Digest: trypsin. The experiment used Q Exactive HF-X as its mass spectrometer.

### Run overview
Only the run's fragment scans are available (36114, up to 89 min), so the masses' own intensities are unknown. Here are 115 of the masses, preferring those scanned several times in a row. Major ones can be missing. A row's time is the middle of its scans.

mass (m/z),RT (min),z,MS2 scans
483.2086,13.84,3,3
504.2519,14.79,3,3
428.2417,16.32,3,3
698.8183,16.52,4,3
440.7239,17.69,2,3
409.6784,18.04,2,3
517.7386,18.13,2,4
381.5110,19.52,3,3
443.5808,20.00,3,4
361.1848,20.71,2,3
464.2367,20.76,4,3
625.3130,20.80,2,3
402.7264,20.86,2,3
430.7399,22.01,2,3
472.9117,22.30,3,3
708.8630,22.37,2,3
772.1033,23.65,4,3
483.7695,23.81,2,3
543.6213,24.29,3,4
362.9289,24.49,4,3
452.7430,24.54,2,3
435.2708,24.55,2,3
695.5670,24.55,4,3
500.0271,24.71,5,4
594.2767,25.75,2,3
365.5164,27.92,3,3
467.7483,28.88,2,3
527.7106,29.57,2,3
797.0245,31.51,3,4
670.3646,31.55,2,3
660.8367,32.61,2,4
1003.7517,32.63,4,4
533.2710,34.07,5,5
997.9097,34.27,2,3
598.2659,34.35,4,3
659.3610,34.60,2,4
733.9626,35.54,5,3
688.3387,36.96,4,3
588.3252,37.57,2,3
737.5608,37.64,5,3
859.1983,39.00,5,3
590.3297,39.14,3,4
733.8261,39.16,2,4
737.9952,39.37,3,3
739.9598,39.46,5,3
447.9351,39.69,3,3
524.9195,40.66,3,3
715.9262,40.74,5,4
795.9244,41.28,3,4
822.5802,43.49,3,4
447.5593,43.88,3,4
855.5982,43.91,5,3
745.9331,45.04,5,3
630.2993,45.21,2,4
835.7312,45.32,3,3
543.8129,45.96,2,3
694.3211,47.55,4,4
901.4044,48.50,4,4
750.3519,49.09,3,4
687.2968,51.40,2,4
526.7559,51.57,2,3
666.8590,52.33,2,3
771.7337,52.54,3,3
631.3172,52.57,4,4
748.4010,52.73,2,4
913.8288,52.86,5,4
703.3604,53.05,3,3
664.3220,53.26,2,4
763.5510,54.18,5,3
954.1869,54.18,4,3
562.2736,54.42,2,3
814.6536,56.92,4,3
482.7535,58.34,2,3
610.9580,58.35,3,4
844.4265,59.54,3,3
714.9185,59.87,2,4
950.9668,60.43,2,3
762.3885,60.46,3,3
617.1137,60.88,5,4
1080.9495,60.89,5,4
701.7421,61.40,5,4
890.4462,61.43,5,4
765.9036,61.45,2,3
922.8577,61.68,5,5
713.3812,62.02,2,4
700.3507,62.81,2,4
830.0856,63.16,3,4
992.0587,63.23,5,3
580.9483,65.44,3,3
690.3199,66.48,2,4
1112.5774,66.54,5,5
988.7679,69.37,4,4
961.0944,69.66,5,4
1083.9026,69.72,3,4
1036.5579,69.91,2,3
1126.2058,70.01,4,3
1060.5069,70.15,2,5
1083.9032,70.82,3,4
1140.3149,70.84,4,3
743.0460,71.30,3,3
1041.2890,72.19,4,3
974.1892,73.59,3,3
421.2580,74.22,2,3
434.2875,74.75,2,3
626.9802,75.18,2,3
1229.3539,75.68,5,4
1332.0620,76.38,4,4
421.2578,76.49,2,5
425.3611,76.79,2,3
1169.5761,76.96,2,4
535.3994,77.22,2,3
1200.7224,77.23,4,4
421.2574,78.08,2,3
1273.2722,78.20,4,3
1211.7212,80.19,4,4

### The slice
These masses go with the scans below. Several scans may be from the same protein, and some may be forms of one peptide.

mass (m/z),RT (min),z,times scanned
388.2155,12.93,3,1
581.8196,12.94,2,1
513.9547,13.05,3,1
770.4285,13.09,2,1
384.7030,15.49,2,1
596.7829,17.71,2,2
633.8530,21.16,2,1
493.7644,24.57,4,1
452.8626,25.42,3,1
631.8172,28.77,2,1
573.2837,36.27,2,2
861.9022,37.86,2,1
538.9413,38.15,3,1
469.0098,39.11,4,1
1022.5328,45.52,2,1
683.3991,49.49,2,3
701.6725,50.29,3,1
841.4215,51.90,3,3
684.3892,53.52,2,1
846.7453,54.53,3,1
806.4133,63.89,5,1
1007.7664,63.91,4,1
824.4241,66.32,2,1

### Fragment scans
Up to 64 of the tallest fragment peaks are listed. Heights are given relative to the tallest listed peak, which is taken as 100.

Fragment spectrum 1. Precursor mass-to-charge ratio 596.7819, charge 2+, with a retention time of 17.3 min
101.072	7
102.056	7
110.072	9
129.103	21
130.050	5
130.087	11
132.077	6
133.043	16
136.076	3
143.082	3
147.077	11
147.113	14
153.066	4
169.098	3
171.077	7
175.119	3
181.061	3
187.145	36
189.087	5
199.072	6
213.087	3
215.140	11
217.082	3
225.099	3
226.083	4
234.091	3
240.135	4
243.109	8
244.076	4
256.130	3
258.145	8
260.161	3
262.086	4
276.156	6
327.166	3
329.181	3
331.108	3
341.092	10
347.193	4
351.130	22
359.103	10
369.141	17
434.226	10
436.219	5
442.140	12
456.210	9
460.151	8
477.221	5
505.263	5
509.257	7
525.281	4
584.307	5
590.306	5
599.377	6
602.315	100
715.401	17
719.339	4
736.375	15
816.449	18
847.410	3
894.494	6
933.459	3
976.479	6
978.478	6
Marked peaks: 102.056 -> a1+ | 129.103 -> y1-H2O+ | 130.087 -> y1-NH3+ | 133.043 -> immonium C(cam) | 147.113 -> y1+ | 169.098 -> int PA | 187.145 -> int TL-CO | 189.087 -> a2+ | 199.072 -> b2-H2O+ | 215.140 -> int TL | 217.082 -> b2+ | 234.091 -> int C[Carbamidomethyl]T-CO | 244.076 -> int C[Carbamidomethyl]T-H2O | 256.130 -> int PAS | 258.145 -> y2-H2O+ | 262.086 -> int C[Carbamidomethyl]T | 276.156 -> y2+ | 327.166 -> int PASA | 329.181 -> y3-H2O+ | 347.193 -> y3+ | 359.103 -> b3-H2O+ | 434.226 -> y4+ | 456.210 -> int PASAE | 460.151 -> b4-H2O+ | 505.263 -> y5+ | 584.307 -> y6-H2O+ | 602.315 -> y6+ | 715.401 -> y7+ | 816.449 -> y8+ | 976.479 -> y9+
Likeliest peptide: ESC[Carbamidomethyl]TLPASAEK (99%)

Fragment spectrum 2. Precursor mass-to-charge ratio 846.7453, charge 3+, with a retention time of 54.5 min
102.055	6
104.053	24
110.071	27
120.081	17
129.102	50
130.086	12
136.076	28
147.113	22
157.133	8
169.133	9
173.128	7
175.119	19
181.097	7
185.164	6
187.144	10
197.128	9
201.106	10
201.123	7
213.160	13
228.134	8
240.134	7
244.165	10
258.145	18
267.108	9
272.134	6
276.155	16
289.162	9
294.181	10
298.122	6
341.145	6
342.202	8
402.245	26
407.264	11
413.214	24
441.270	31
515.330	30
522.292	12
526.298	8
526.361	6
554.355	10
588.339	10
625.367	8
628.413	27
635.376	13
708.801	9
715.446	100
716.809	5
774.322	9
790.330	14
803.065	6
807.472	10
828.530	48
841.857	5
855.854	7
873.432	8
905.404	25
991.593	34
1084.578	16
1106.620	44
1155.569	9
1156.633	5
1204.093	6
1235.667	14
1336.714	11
Marked peaks: 102.055 -> immonium E | 104.053 -> immonium M | 136.076 -> immonium Y | 173.128 -> int LS-CO | 175.119 -> y1+ | 201.123 -> int LS | 228.134 -> int LN | 272.134 -> y2-NH3+ | 289.162 -> y2+ | 402.245 -> y3+ | 515.330 -> y4+ | 628.413 -> y5+ | 715.446 -> y6+ | 716.809 -> b12++ | 774.322 -> b13++ | 828.530 -> y7+ | 855.854 -> b14++ | 991.593 -> y8+ | 1106.620 -> y9+ | 1235.667 -> y10+
Likeliest peptide: TKPESERM[Oxidation]PC[Carbamidomethyl]AEDYLSLILNR (80%); or TKP[Oxidation]ESERMPC[Carbamidomethyl]AEDYLSLILNR (10%); or TKPESERMP[Oxidation]C[Carbamidomethyl]AEDYLSLILNR (10%)
The doubt is over which residue is modified.

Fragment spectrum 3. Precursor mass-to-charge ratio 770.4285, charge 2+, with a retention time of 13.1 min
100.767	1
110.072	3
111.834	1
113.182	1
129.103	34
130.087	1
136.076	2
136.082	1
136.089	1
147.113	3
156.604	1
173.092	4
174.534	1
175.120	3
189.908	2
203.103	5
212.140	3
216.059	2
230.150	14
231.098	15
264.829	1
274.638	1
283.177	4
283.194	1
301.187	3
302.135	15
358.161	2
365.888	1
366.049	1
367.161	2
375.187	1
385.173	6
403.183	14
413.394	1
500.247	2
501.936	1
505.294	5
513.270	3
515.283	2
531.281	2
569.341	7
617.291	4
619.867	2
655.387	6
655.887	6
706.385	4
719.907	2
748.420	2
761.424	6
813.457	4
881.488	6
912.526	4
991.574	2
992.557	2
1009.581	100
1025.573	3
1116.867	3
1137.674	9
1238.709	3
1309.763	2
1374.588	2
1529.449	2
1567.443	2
Marked peaks: 129.103 -> y1-H2O+ | 130.087 -> y1-NH3+ | 147.113 -> y1+ | 173.092 -> int AT | 203.103 -> a2+ | 212.140 -> int TK-H2O | 230.150 -> int TK | 231.098 -> b2+ | 283.177 -> int ATK-H2O | 301.187 -> int ATK | 302.135 -> b3+ | 375.187 -> a4+ | 385.173 -> b4-H2O+ | 403.183 -> b4+ | 505.294 -> y10++ | 513.270 -> b5-H2O+ | 515.283 -> y5+ | 531.281 -> b5+ | 569.341 -> y11++ | 619.867 -> y12++ | 655.387 -> y13++ | 655.887 -> y13++ iso1 | 719.907 -> y14++ | 761.424 -> precursor-H2O++ | 813.457 -> y8+ | 912.526 -> y9+ | 991.574 -> y10-H2O+ | 992.557 -> y10-NH3+ | 1009.581 -> y10+ | 1025.573 -> b10+ | 1137.674 -> y11+ | 1309.763 -> y13+
Likeliest peptide: TEATKPVAARPEAAK (99%)

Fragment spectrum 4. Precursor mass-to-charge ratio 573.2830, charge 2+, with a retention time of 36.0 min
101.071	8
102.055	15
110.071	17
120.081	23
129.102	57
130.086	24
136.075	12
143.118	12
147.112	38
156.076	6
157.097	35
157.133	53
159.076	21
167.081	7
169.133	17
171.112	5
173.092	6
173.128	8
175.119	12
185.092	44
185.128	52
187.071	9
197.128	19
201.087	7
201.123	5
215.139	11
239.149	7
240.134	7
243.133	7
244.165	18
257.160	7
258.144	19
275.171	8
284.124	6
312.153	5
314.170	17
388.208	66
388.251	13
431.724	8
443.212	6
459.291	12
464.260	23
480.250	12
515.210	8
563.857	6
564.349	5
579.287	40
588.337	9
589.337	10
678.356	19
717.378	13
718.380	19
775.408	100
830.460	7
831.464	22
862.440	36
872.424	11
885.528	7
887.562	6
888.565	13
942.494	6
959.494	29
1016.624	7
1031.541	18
Marked peaks: 120.081 -> immonium F | 159.076 -> a2+ | 175.119 -> y1+ | 187.071 -> b2+ | 284.124 -> b3+ | 312.153 -> int PVD | 388.208 -> y7++ | 431.724 -> y8++ | 464.260 -> y4+ | 480.250 -> y9++ | 579.287 -> y5+ | 678.356 -> y6+ | 775.408 -> y7+ | 862.440 -> y8+ | 959.494 -> y9+
Likeliest peptide: DAPSPVDAAFR (99%)
Probable co-eluting peptide: LAELEEALQK (2+), giving 147.112 -> y1+ | 185.128 -> b2+ | 275.171 -> y2+ | 314.170 -> b3+ | 459.291 -> y4+ | 588.337 -> y5+ | 717.378 -> y6+ | 830.460 -> y7+

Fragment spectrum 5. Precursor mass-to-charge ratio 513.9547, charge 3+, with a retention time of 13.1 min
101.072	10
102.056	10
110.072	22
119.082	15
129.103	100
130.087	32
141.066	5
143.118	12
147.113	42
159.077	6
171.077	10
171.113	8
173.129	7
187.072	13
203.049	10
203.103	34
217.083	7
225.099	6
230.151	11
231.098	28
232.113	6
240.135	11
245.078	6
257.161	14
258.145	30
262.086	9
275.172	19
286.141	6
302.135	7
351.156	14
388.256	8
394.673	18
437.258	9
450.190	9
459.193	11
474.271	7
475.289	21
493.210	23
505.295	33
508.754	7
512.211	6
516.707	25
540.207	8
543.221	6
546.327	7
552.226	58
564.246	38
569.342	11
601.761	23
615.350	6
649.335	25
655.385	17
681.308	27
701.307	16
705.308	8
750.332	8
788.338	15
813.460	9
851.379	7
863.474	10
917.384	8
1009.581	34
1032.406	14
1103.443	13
Same neutral mass as scan 3, at another charge and at about the same time. The peaks in common include scan 3's b2+, b3+, y1+, y8+, y10+, y10++, y11++ and y13++.
Marked peaks: 102.056 -> immonium E | 129.103 -> y1-H2O+ | 130.087 -> y1-NH3+ | 147.113 -> y1+ | 203.103 -> a2+ | 231.098 -> b2+ | 258.145 -> y5++ | 302.135 -> b3+ | 437.258 -> y13+++ | 505.295 -> y10++ | 569.342 -> y11++ | 655.385 -> y13++ | 813.460 -> y8+ | 1009.581 -> y10+
Likeliest peptide: TEATKPVAARPEAAK (99%)

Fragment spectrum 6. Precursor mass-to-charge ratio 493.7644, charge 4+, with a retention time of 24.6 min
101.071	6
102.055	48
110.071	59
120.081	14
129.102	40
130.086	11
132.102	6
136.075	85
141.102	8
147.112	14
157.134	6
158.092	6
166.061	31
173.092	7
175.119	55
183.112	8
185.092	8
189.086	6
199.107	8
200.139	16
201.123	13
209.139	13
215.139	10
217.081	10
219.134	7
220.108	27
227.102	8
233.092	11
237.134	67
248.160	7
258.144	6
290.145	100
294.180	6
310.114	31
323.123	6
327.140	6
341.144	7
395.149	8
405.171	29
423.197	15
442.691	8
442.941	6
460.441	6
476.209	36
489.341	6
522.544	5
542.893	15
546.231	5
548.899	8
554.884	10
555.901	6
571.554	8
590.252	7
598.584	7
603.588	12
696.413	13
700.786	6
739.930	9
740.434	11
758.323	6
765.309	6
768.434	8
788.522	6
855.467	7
Marked peaks: 101.071 -> immonium Q | 102.055 -> immonium E | 129.102 -> y1-H2O+ | 130.086 -> y1-NH3+ | 136.075 -> immonium Y | 147.112 -> y1+ | 248.160 -> y2+ | 489.341 -> y4+ | 696.413 -> y12++ | 739.930 -> y13++ | 740.434 -> y13++ iso1 | 765.309 -> b7+ | 788.522 -> y7+
Likeliest peptide: YNSESPSKQYSLVKITK (90%)

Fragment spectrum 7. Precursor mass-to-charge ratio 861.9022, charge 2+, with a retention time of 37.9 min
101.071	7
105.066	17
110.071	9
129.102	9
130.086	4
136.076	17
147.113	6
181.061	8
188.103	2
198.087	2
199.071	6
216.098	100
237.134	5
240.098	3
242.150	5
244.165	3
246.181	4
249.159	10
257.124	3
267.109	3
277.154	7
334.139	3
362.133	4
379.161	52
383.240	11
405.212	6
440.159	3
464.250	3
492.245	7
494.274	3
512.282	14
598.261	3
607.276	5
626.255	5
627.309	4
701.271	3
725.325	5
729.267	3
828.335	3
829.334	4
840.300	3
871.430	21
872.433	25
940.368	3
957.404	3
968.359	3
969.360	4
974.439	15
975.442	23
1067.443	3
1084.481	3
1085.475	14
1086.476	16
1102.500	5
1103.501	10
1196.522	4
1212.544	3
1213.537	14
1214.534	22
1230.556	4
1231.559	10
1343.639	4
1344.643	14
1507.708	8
Marked peaks: 101.071 -> a1+ | 129.102 -> y1-H2O+ | 130.086 -> y1-NH3+ | 136.076 -> immonium Y | 147.113 -> y1+ | 188.103 -> a2+ | 198.087 -> b2-H2O+ | 199.071 -> b2-NH3+ | 216.098 -> b2+ | 249.159 -> int YL-CO | 277.154 -> int YL | 362.133 -> b3-NH3+ | 379.161 -> b3+ | 464.250 -> a4+ | 492.245 -> b4+ | 607.276 -> y9-H2O++ | 1214.534 -> y9-NH3+ | 1231.559 -> y9+ | 1344.643 -> y10+ | 1507.708 -> y11+
Likeliest peptide: QSYLYIDWTENYK (55%); or another sequence or form (45%)

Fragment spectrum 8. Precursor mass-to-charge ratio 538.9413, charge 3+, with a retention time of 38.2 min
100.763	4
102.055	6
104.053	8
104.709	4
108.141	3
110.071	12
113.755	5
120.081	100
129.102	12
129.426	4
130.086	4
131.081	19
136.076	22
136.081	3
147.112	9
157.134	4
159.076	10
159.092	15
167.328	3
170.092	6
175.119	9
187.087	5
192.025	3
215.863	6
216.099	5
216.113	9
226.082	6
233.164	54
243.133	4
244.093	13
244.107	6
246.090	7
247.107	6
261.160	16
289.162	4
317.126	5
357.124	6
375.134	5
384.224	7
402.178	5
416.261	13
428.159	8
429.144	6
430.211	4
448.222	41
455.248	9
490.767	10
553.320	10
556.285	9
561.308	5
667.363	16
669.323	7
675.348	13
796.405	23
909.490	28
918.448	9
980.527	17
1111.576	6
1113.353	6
Marked peaks: 102.055 -> immonium E | 104.053 -> immonium M | 110.071 -> immonium H | 120.081 -> immonium F | 175.119 -> y1+ | 216.099 -> int EN-CO | 226.082 -> int EN-H2O | 233.164 -> a2+ | 243.133 -> int LE | 244.093 -> int EN | 246.090 -> int NM | 261.160 -> b2+ | 317.126 -> int NMA | 357.124 -> int ENM-H2O | 375.134 -> int ENM | 416.261 -> y4+ | 430.211 -> int NMAL | 455.248 -> y8++ | 490.767 -> y9++ | 553.320 -> y5+ | 556.285 -> y10++ | 667.363 -> y6+ | 669.323 -> y12-NH3++ | 796.405 -> y7+ | 909.490 -> y8+ | 980.527 -> y9+ | 1111.576 -> y10+
Likeliest peptide: FLENMALENHGLAR (99%)

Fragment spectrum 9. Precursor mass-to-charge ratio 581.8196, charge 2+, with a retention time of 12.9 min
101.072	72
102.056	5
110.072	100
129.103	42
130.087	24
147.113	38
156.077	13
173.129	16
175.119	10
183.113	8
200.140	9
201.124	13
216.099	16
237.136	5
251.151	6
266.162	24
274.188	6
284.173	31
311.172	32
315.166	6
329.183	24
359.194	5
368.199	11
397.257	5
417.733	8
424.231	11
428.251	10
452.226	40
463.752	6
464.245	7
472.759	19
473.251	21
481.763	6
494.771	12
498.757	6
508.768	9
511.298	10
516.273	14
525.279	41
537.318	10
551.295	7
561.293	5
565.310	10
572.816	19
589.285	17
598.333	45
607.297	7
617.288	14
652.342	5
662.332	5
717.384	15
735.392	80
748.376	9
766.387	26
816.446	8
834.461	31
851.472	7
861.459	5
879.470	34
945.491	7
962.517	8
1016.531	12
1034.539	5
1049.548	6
Marked peaks: 101.072 -> immonium Q | 110.072 -> immonium H | 129.103 -> y1-H2O+ | 130.087 -> y1-NH3+ | 147.113 -> y1+ | 173.129 -> a2+ | 183.113 -> b2-H2O+ | 201.124 -> b2+ | 216.099 -> int SQ | 237.136 -> int VH | 251.151 -> int IH | 266.162 -> y2-H2O+ | 284.173 -> y2+ | 311.172 -> b3-H2O+ | 315.166 -> int SQV | 329.183 -> b3+ | 359.194 -> y6-H2O++ | 368.199 -> y6++ | 397.257 -> y3+ | 417.733 -> y7++ | 428.251 -> b4+ | 452.226 -> int SQVH | 472.759 -> y8-H2O++ | 473.251 -> y8-NH3++ | 481.763 -> y8++ | 508.768 -> b9++ | 511.298 -> y4+ | 516.273 -> y9-H2O++ | 525.279 -> y9++ | 537.318 -> a5+ | 565.310 -> b5+ | 572.816 -> precursor-H2O++ | 598.333 -> y5+ | 652.342 -> b6+ | 717.384 -> y6-H2O+ | 735.392 -> y6+ | 748.376 -> b7-H2O+ | 766.387 -> b7+ | 816.446 -> y7-H2O+ | 834.461 -> y7+ | 851.472 -> a8+ | 861.459 -> b8-H2O+ | 879.470 -> b8+ | 945.491 -> y8-NH3+ | 962.517 -> y8+ | 1016.531 -> b9+ | 1049.548 -> y9+
Likeliest peptide: LSQVHSNIHK (99%)

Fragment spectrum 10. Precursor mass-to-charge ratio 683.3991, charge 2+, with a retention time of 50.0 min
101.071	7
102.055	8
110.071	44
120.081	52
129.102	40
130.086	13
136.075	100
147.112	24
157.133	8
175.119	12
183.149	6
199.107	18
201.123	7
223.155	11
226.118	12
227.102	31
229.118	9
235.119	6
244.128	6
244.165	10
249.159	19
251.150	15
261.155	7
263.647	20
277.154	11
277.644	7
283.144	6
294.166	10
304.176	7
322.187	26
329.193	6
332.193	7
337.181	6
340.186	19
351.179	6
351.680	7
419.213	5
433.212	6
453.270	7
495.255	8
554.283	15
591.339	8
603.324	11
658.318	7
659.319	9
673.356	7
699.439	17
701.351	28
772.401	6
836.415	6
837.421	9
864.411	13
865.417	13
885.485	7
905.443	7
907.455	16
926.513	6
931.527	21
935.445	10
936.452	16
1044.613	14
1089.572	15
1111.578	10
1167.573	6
Marked peaks: 101.071 -> immonium Q | 110.071 -> immonium H | 129.102 -> y1-H2O+ | 130.086 -> y1-NH3+ | 147.112 -> y1+ | 157.133 -> a2+ | 304.176 -> b3-H2O+ | 322.187 -> b3+ | 591.339 -> y10++ | 699.439 -> y6+ | 931.527 -> y8+ | 1044.613 -> y9+ | 1089.572 -> b10-NH3+
Likeliest peptide: AIHLTMPQLTLK (90%)
Probable co-eluting peptide: RHPYFYAPELLYYANK (3+), giving 261.155 -> y2+ | 294.166 -> b2+ | 332.193 -> y3+ | 495.255 -> y4+ | 554.283 -> b4+ | 658.318 -> y5+ | 701.351 -> b5+ | 864.411 -> b6+ | 935.445 -> b7+

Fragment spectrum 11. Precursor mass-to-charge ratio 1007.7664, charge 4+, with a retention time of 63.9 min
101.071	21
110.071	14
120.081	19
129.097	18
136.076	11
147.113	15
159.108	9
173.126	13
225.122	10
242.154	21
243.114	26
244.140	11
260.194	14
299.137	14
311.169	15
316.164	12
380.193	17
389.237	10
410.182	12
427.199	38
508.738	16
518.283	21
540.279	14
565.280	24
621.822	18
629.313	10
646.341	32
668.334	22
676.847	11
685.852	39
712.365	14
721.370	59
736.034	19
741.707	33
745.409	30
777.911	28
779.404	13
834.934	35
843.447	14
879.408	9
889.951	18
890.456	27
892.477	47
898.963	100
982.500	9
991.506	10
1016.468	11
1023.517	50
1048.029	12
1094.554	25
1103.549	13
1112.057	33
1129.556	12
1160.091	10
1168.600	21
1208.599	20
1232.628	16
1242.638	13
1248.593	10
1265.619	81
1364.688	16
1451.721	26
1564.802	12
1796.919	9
Marked peaks: 101.071 -> immonium Q | 110.071 -> immonium H | 120.081 -> immonium F | 147.113 -> y1+ | 225.122 -> b2-H2O+ | 260.194 -> y2+ | 299.137 -> int PSN | 380.193 -> b3+ | 389.237 -> y3+ | 508.738 -> b8++ | 518.283 -> y4+ | 540.279 -> int PSNQL | 565.280 -> b9++ | 621.822 -> b10++ | 629.313 -> y5-NH3+ | 646.341 -> y5+ | 668.334 -> int PSNQLQ | 676.847 -> b11-H2O++ | 685.852 -> b11++ | 712.365 -> b12-H2O++ | 721.370 -> b12++ | 741.707 -> b19+++ | 745.409 -> y6+ | 777.911 -> b13++ | 779.404 -> b20+++ | 834.934 -> b14++ | 879.408 -> b7+ | 889.951 -> b15-H2O++ | 890.456 -> b15-NH3++ | 892.477 -> y7+ | 898.963 -> b15++ | 982.500 -> b17-NH3++ | 1016.468 -> b8+ | 1023.517 -> y8+ | 1048.029 -> b18++ | 1094.554 -> y9+ | 1103.549 -> b19-NH3++ | 1112.057 -> b19++ | 1129.556 -> b9+ | 1160.091 -> b20-NH3++ | 1168.600 -> b20++ | 1208.599 -> y10+ | 1232.628 -> b21++ | 1242.638 -> b10+ | 1248.593 -> y11-NH3+ | 1265.619 -> y11+ | 1364.688 -> y12+ | 1451.721 -> y13+ | 1564.802 -> y14+ | 1796.919 -> b15+
Likeliest peptide: EIHHSFQHLLQALNQPSNQLQLSVGNAMFVQEELK (98%)

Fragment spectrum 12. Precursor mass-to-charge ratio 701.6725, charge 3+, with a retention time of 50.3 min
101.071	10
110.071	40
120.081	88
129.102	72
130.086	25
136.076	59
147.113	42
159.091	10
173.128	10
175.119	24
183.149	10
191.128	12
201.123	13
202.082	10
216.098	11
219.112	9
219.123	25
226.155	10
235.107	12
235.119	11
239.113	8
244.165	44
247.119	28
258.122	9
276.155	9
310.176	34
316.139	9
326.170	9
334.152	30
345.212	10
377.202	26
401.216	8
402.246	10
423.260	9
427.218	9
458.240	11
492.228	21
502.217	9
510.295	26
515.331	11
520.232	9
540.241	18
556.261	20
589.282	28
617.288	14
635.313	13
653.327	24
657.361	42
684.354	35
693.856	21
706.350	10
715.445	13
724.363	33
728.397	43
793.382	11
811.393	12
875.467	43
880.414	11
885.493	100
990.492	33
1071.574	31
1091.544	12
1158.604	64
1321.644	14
Marked peaks: 110.071 -> immonium H | 120.081 -> immonium F | 129.102 -> y1-H2O+ | 130.086 -> y1-NH3+ | 136.076 -> immonium Y | 147.113 -> y1+ | 173.128 -> int SL-CO | 201.123 -> int SL | 202.082 -> int SN | 216.098 -> int NT | 219.112 -> int FA | 235.107 -> int FS | 239.113 -> int HT | 310.176 -> y2+ | 423.260 -> y3+ | 510.295 -> y4+ | 540.241 -> b5+ | 635.313 -> b6-H2O+ | 653.327 -> b6+ | 657.361 -> y5+ | 706.350 -> b7-H2O+ | 724.363 -> b7+ | 728.397 -> y6+ | 793.382 -> b8-H2O+ | 811.393 -> b8+ | 875.467 -> y7+ | 880.414 -> b9-H2O+ | 990.492 -> y8+ | 1091.544 -> y9+
Likeliest peptide: VDSHTLASSNTDFAFSLYK (99%)

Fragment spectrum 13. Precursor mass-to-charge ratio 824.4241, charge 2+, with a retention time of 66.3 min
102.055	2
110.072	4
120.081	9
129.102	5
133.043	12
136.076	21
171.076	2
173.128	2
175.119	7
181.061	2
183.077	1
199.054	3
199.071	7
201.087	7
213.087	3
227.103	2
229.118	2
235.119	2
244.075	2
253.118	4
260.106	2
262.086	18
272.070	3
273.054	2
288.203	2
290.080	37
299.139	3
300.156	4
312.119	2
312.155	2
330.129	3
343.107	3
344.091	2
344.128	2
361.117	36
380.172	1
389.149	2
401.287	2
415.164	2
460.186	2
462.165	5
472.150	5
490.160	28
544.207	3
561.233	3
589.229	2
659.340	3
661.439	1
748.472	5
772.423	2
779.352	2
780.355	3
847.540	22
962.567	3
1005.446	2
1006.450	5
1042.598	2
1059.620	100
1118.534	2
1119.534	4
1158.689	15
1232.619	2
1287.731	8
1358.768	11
Marked peaks: 102.055 -> immonium E | 120.081 -> immonium F | 133.043 -> a1+ | 175.119 -> y1+ | 183.077 -> int EA-H2O | 201.087 -> int EA | 213.087 -> int PD | 229.118 -> int EV | 262.086 -> a2+ | 272.070 -> b2-H2O+ | 288.203 -> y2+ | 290.080 -> b2+ | 300.156 -> int AEV | 312.119 -> int EAE-H2O | 312.155 -> int VPD | 330.129 -> int EAE | 343.107 -> b3-H2O+ | 361.117 -> b3+ | 401.287 -> y3+ | 462.165 -> a4+ | 472.150 -> b4-H2O+ | 490.160 -> b4+ | 561.233 -> a5+ | 589.229 -> b5+ | 659.340 -> int PDVSFL | 661.439 -> y5+ | 748.472 -> y6+ | 847.540 -> y7+ | 962.567 -> y8+ | 1042.598 -> y9-NH3+ | 1059.620 -> y9+ | 1158.689 -> y10+ | 1287.731 -> y11+ | 1358.768 -> y12+
Likeliest peptide: C[Carbamidomethyl]EAEVPDVSFLLLR (99%)

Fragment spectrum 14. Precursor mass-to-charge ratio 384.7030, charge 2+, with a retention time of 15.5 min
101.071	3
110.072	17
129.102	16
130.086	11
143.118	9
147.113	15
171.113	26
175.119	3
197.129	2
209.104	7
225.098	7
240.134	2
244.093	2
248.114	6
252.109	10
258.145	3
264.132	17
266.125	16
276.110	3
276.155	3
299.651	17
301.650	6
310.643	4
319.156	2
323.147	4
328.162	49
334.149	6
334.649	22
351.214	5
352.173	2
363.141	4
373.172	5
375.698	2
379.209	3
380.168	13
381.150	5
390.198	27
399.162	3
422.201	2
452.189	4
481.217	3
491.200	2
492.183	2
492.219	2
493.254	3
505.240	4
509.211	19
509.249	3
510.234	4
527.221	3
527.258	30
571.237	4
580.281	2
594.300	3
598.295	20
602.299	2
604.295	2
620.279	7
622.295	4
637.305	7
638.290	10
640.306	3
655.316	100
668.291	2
Marked peaks: 110.072 -> immonium H | 129.102 -> y1-H2O+ | 130.086 -> y1-NH3+ | 143.118 -> a2+ | 147.113 -> y1+ | 171.113 -> b2+ | 209.104 -> int AH | 244.093 -> int NE | 252.109 -> int HN | 258.145 -> y2-H2O+ | 264.132 -> y4++ | 266.125 -> int GAH | 276.155 -> y2+ | 299.651 -> y5++ | 319.156 -> y6-H2O++ | 323.147 -> int AHN | 328.162 -> y6++ | 351.214 -> a4+ | 363.141 -> int HNE-H2O | 373.172 -> y3-NH3+ | 375.698 -> precursor-H2O++ | 379.209 -> b4+ | 380.168 -> int GAHN | 381.150 -> int HNE | 390.198 -> y3+ | 452.189 -> int AHNE | 493.254 -> b5+ | 509.249 -> y4-H2O+ | 510.234 -> y4-NH3+ | 527.258 -> y4+ | 580.281 -> y5-H2O+ | 594.300 -> a6+ | 598.295 -> y5+ | 622.295 -> b6+ | 637.305 -> y6-H2O+ | 638.290 -> y6-NH3+ | 655.316 -> y6+
Likeliest peptide: LGAHNEK (99%)

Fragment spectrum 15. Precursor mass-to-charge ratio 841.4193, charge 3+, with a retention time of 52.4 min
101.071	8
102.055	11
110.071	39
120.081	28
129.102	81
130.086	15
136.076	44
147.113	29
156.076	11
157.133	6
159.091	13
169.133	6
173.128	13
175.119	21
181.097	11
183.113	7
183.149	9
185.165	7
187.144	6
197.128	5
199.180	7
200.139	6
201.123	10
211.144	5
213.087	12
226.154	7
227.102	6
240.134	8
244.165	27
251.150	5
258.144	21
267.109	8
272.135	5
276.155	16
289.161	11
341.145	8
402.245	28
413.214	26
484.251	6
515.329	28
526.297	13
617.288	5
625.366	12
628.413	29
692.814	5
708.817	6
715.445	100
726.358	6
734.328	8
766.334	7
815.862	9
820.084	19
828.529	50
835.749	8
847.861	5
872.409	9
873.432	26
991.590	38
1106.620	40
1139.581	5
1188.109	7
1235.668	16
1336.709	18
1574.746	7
Marked peaks: 102.055 -> immonium E | 136.076 -> immonium Y | 173.128 -> int LS-CO | 175.119 -> y1+ | 183.113 -> int LS-H2O | 201.123 -> int LS | 226.154 -> int KP | 227.102 -> int PE | 272.135 -> y2-NH3+ | 289.161 -> y2+ | 402.245 -> y3+ | 515.329 -> y4+ | 628.413 -> y5+ | 708.817 -> b12++ | 715.445 -> y6+ | 766.334 -> b13++ | 828.529 -> y7+ | 847.861 -> b14++ | 991.590 -> y8+ | 1106.620 -> y9+ | 1235.668 -> y10+
Likeliest peptide: TKPESERMPC[Carbamidomethyl]AEDYLSLILNR (98%)

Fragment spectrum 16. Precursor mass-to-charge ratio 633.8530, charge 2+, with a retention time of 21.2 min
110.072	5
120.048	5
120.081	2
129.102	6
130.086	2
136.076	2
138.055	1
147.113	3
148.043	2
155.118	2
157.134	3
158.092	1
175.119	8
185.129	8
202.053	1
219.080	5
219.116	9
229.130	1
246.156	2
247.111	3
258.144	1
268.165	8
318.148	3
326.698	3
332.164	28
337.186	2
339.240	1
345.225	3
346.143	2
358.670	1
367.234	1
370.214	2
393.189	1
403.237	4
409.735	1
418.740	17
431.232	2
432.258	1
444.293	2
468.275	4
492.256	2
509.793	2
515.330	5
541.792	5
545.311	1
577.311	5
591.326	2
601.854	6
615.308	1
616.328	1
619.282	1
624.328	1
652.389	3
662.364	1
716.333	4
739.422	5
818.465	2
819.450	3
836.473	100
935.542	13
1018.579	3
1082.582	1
Marked peaks: 110.072 -> immonium H | 157.134 -> a2+ | 158.092 -> y1-NH3+ | 175.119 -> y1+ | 185.129 -> b2+ | 219.080 -> int AM[Oxidation] | 219.116 -> int M[Oxidation]V-CO | 229.130 -> y2-NH3+ | 246.156 -> y2+ | 247.111 -> int M[Oxidation]V | 268.165 -> b3-CH4SO+ | 318.148 -> int AM[Oxidation]V | 326.698 -> y6++ | 332.164 -> b3+ | 345.225 -> y3+ | 367.234 -> b4-CH4SO+ | 370.214 -> y7++ | 393.189 -> int PSHA | 403.237 -> a4+ | 409.735 -> y8-H2O++ | 418.740 -> y8++ | 431.232 -> b4+ | 444.293 -> y4+ | 468.275 -> y9++ | 492.256 -> int PSHAV | 509.793 -> y10-CH4SO++ | 515.330 -> y5+ | 541.792 -> y10++ | 545.311 -> y11-CH4SO++ | 577.311 -> y11++ | 591.326 -> int PSHAVV | 601.854 -> precursor-CH4SO++ | 652.389 -> y6+ | 739.422 -> y7+ | 818.465 -> y8-H2O+ | 819.450 -> y8-NH3+ | 836.473 -> y8+ | 935.542 -> y9+ | 1018.579 -> y10-CH4SO+ | 1082.582 -> y10+
Likeliest peptide: LAM[Oxidation]VPSHAVVAR (99%)

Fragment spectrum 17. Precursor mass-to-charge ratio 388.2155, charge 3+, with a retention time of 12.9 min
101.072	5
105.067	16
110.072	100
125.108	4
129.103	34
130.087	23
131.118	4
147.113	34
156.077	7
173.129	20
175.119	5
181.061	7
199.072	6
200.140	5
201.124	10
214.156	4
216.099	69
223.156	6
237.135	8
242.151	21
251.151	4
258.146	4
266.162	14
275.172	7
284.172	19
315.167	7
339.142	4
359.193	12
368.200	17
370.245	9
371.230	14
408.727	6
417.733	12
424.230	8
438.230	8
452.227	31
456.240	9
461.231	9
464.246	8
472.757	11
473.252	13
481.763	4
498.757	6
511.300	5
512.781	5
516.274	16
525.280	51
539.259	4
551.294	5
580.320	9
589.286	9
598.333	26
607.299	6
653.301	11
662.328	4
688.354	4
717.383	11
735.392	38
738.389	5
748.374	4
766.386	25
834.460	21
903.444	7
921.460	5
The same neutral mass as scan 9, in a different charge state and at about the same time. The peaks in common include scan 9's y4+, y5+, y6+, y6++, y7+, y7++, y8++ and y9++.
Marked peaks: 101.072 -> immonium Q | 110.072 -> immonium H | 129.103 -> y1-H2O+ | 130.087 -> y1-NH3+ | 147.113 -> y1+ | 173.129 -> a2+ | 201.124 -> b2+ | 216.099 -> int SQ | 223.156 -> int IH-CO | 237.135 -> int VH | 251.151 -> int IH | 266.162 -> y2-H2O+ | 284.172 -> y2+ | 315.167 -> int SQV | 339.142 -> int HSN | 359.193 -> y6-H2O++ | 368.200 -> y6++ | 408.727 -> y7-H2O++ | 417.733 -> y7++ | 452.227 -> int SQVH | 472.757 -> y8-H2O++ | 473.252 -> y8-NH3++ | 481.763 -> y8++ | 511.300 -> y4+ | 516.274 -> y9-H2O++ | 525.280 -> y9++ | 580.320 -> y5-H2O+ | 598.333 -> y5+ | 717.383 -> y6-H2O+ | 735.392 -> y6+ | 738.389 -> a7+ | 748.374 -> b7-H2O+ | 766.386 -> b7+ | 834.460 -> y7+
Likeliest peptide: LSQVHSNIHK (99%)

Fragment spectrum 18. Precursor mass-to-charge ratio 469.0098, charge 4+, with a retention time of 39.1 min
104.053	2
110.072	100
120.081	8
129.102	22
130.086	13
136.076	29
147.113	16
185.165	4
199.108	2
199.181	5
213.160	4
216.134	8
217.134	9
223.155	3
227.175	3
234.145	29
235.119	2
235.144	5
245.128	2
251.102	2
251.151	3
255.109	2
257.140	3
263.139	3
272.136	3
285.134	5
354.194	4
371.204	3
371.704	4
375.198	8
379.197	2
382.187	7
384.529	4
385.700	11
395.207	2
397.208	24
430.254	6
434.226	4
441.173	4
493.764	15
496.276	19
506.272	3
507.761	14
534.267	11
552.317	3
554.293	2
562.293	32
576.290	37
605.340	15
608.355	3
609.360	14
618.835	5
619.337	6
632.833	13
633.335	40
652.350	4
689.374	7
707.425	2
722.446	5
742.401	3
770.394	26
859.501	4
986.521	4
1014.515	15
Marked peaks: 110.072 -> immonium H | 120.081 -> immonium F | 129.102 -> y1-H2O+ | 130.086 -> y1-NH3+ | 136.076 -> immonium Y | 147.113 -> y1+ | 185.165 -> int LV-CO | 199.108 -> y3++ | 199.181 -> int LL-CO | 213.160 -> int LV | 216.134 -> y2-H2O+ | 217.134 -> int PF-CO | 223.155 -> int HL-CO | 227.175 -> int LL | 234.145 -> y2+ | 235.119 -> int HP | 235.144 -> int VY-CO | 245.128 -> int PF | 251.102 -> int YS | 251.151 -> int HL | 255.109 -> b2-NH3+ | 257.140 -> int FH-CO | 263.139 -> int VY | 272.136 -> b2+ | 285.134 -> int FH | 371.204 -> b3+ | 379.197 -> y3-H2O+ | 382.187 -> int HPF | 384.529 -> b9+++ | 385.700 -> b6++ | 397.208 -> y3+ | 430.254 -> y7++ | 434.226 -> b7++ | 496.276 -> y4+ | 506.272 -> a4+ | 507.761 -> b8++ | 534.267 -> b4+ | 552.317 -> y9++ | 576.290 -> b9++ | 605.340 -> a5+ | 608.355 -> int PFHLL | 609.360 -> y5+ | 632.833 -> b10++ | 633.335 -> b5+ | 689.374 -> b11++ | 707.425 -> int PFHLLV | 722.446 -> y6+ | 742.401 -> a6+ | 770.394 -> b6+ | 859.501 -> y7+ | 986.521 -> a8+ | 1014.515 -> b8+
Likeliest peptide: DRVYVHPFHLLVYSK (99%)

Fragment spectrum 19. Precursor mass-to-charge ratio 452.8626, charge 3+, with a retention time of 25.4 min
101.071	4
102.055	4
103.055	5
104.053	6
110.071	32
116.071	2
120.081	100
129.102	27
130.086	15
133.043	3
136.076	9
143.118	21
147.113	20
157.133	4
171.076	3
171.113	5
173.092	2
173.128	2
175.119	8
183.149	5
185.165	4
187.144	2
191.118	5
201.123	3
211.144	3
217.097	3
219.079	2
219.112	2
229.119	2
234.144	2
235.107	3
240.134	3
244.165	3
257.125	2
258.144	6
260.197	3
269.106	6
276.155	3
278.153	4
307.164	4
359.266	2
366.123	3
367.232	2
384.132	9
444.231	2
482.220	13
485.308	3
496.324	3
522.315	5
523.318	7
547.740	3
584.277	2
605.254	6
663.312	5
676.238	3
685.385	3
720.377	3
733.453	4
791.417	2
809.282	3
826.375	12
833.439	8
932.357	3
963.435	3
Marked peaks: 101.071 -> immonium Q | 102.055 -> immonium E | 104.053 -> immonium M | 110.071 -> immonium H | 120.081 -> immonium F | 129.102 -> y1-H2O+ | 130.086 -> y1-NH3+ | 136.076 -> immonium Y | 147.113 -> y1+ | 235.107 -> a2+ | 257.125 -> int QQ | 269.106 -> int MH | 278.153 -> y2+ | 384.132 -> int DMH | 482.220 -> y7++ | 547.740 -> y8++ | 605.254 -> y9++ | 663.312 -> y5+ | 826.375 -> y6+ | 963.435 -> y7+
Likeliest peptide: FDMHYEQQMK (99%)

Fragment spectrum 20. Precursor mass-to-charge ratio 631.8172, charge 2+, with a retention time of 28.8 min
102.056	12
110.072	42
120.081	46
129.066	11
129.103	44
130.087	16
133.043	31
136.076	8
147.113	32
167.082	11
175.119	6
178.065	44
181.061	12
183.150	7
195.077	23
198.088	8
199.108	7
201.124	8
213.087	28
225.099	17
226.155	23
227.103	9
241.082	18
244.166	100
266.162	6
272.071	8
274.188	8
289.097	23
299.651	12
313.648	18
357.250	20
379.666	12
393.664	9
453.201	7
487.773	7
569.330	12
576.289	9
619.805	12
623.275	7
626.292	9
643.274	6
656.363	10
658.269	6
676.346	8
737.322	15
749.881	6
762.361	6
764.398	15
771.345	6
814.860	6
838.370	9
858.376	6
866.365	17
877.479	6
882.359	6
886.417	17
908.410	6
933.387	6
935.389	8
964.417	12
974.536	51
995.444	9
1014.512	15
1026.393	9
Marked peaks: 129.103 -> y1-H2O+ | 130.087 -> y1-NH3+ | 133.043 -> a1+ | 147.113 -> y1+ | 272.071 -> b2-NH3+ | 289.097 -> b2+ | 487.773 -> y9++ | 764.398 -> y7+ | 877.479 -> y8+ | 974.536 -> y9+
Likeliest peptide: C[Carbamidomethyl]QPLGQTSLMK (80%); or another sequence or form (20%)

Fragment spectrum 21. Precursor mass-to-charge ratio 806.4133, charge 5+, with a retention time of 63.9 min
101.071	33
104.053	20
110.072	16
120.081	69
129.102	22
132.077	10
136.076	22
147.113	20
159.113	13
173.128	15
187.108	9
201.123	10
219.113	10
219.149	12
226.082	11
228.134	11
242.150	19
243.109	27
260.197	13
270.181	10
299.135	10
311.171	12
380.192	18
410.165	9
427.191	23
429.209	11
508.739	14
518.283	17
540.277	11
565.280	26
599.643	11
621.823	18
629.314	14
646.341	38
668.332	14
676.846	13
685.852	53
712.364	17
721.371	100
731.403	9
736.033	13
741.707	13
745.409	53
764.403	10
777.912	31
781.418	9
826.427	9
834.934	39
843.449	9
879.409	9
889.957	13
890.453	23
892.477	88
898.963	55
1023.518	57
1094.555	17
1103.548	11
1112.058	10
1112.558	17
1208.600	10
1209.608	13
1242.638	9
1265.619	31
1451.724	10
Same neutral mass as scan 11, in a different charge state and at about the same time. The peaks in common include that scan's y5+, y6+, y7+, y8+, y9+, y10+, y11+ and y13+.
Marked peaks: 101.071 -> immonium Q | 104.053 -> immonium M | 110.072 -> immonium H | 120.081 -> immonium F | 129.102 -> y1-H2O+ | 147.113 -> y1+ | 159.113 -> int SV-CO | 173.128 -> int LS-CO | 187.108 -> int SV | 201.123 -> int LS | 228.134 -> int LN | 242.150 -> int LQ | 243.109 -> int NQ | 260.197 -> y2+ | 299.135 -> int PSN | 380.192 -> b3+ | 427.191 -> int NQPS | 508.739 -> b8++ | 518.283 -> y4+ | 540.277 -> int PSNQL | 565.280 -> b9++ | 599.643 -> b15+++ | 621.823 -> b10++ | 629.314 -> y5-NH3+ | 646.341 -> y5+ | 668.332 -> int PSNQLQ | 676.846 -> b11-H2O++ | 685.852 -> b11++ | 712.364 -> b12-H2O++ | 721.371 -> b12++ | 741.707 -> b19+++ | 745.409 -> y6+ | 777.912 -> b13++ | 826.427 -> b14-NH3++ | 834.934 -> b14++ | 879.409 -> b7+ | 889.957 -> b15-H2O++ | 890.453 -> b15-NH3++ | 892.477 -> y7+ | 898.963 -> b15++ | 1023.518 -> y8+ | 1094.555 -> y9+ | 1103.548 -> b19-NH3++ | 1112.058 -> b19++ | 1112.558 -> b19++ iso1 | 1208.600 -> y10+ | 1209.608 -> y10+ iso1 | 1242.638 -> b10+ | 1265.619 -> y11+ | 1451.724 -> y13+
Likeliest peptide: EIHHSFQHLLQALNQPSNQLQLSVGNAMFVQEELK (99%)

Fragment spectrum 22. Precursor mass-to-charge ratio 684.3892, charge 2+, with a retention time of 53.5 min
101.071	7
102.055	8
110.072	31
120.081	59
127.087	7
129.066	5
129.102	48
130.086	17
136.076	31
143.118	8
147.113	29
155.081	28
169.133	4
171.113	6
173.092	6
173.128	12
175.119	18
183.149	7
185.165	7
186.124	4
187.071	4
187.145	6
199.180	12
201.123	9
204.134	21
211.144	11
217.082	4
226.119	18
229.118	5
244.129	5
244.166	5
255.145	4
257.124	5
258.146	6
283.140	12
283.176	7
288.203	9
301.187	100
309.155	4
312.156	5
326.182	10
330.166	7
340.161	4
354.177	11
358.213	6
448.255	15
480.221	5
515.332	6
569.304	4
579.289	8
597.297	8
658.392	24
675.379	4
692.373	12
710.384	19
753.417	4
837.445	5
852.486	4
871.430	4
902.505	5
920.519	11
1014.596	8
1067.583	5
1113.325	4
Marked peaks: 101.071 -> int GA-CO | 120.081 -> immonium F | 127.087 -> a2+ | 129.066 -> int GA | 129.102 -> y1-H2O+ | 130.086 -> y1-NH3+ | 147.113 -> y1+ | 155.081 -> b2+ | 183.149 -> int LP-CO | 186.124 -> y2-H2O+ | 204.134 -> y2+ | 211.144 -> int LP | 226.119 -> b3+ | 244.129 -> int GSV | 255.145 -> a4+ | 257.124 -> int GAGA | 283.140 -> b4+ | 283.176 -> y3-H2O+ | 301.187 -> y3+ | 326.182 -> a5+ | 354.177 -> b5+ | 358.213 -> int PLF | 448.255 -> y4+ | 480.221 -> b7-H2O+ | 569.304 -> a8+ | 579.289 -> b8-H2O+ | 597.297 -> b8+ | 658.392 -> y6+ | 675.379 -> precursor-H2O++ | 692.373 -> b9-H2O+ | 710.384 -> b9+ | 902.505 -> b11-H2O+ | 920.519 -> b11+ | 1014.596 -> y10+ | 1067.583 -> b12+
Likeliest peptide: PGAGAGSVLPLFPGK (99%)

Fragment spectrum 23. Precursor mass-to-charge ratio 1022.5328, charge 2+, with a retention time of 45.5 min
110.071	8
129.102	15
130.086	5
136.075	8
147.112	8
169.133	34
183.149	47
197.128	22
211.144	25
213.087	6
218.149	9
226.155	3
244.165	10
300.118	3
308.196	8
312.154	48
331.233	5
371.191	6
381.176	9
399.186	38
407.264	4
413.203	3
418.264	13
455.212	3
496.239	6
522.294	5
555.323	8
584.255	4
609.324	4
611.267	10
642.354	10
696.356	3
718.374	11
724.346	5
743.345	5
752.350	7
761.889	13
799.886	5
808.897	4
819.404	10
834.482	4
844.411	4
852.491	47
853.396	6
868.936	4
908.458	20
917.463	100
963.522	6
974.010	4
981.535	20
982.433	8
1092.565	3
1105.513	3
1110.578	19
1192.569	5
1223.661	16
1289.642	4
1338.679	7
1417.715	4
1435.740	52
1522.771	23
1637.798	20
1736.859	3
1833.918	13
Marked peaks: 110.071 -> immonium H | 129.102 -> y1-H2O+ | 130.086 -> y1-NH3+ | 147.112 -> y1+ | 169.133 -> int PV-CO | 183.149 -> a2+ | 197.128 -> int PV | 211.144 -> b2+ | 213.087 -> int PD | 218.149 -> y2+ | 300.118 -> int DSP | 308.196 -> b3+ | 312.154 -> int PVD | 331.233 -> y3+ | 399.186 -> int PVDS | 407.264 -> b4+ | 413.203 -> int SPDL | 418.264 -> y4+ | 455.212 -> int PDLE | 496.239 -> int PVDSP | 522.294 -> b5+ | 555.323 -> y5+ | 584.255 -> int PDLEE | 609.324 -> b6+ | 611.267 -> int PVDSPD | 642.354 -> y6+ | 718.374 -> y13++ | 761.889 -> y14++ | 819.404 -> y15++ | 834.482 -> y8-H2O+ | 852.491 -> y8+ | 868.936 -> y16++ | 908.458 -> y17-H2O++ | 917.463 -> y17++ | 963.522 -> y9-H2O+ | 974.010 -> y18++ | 981.535 -> y9+ | 1092.565 -> y10-H2O+ | 1110.578 -> y10+ | 1192.569 -> b11+ | 1223.661 -> y11+ | 1338.679 -> y12+ | 1435.740 -> y13+ | 1522.771 -> y14+ | 1637.798 -> y15+ | 1736.859 -> y16+ | 1833.918 -> y17+
Likeliest peptide: PIPVDSPDLEEPLSHSIAK (99%)

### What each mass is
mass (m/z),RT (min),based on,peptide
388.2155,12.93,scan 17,LSQVHSNIHK
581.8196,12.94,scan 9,LSQVHSNIHK
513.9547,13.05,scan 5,TEATKPVAARPEAAK
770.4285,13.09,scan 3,TEATKPVAARPEAAK
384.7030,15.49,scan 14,LGAHNEK
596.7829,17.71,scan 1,ESC[Carbamidomethyl]TLPASAEK
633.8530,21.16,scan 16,LAM[Oxidation]VPSHAVVAR
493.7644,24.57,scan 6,YNSESPSKQYSLVKITK
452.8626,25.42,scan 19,FDMHYEQQMK
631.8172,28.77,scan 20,C[Carbamidomethyl]QPLGQTSLMK (uncertain)
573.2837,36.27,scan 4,DAPSPVDAAFR
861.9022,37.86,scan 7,QSYLYIDWTENYK (uncertain)
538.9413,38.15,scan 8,FLENMALENHGLAR
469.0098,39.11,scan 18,DRVYVHPFHLLVYSK
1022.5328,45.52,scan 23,PIPVDSPDLEEPLSHSIAK
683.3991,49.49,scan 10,AIHLTMPQLTLK
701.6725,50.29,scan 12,VDSHTLASSNTDFAFSLYK
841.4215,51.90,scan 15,TKPESERMPC[Carbamidomethyl]AEDYLSLILNR
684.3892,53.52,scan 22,PGAGAGSVLPLFPGK
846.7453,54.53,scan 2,TKPESERM[Oxidation]PC[Carbamidomethyl]AEDYLSLILNR (site uncertain)
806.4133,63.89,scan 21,EIHHSFQHLLQALNQPSNQLQLSVGNAMFVQEELK
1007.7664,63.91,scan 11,EIHHSFQHLLQALNQPSNQLQLSVGNAMFVQEELK
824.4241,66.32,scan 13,C[Carbamidomethyl]EAEVPDVSFLLLR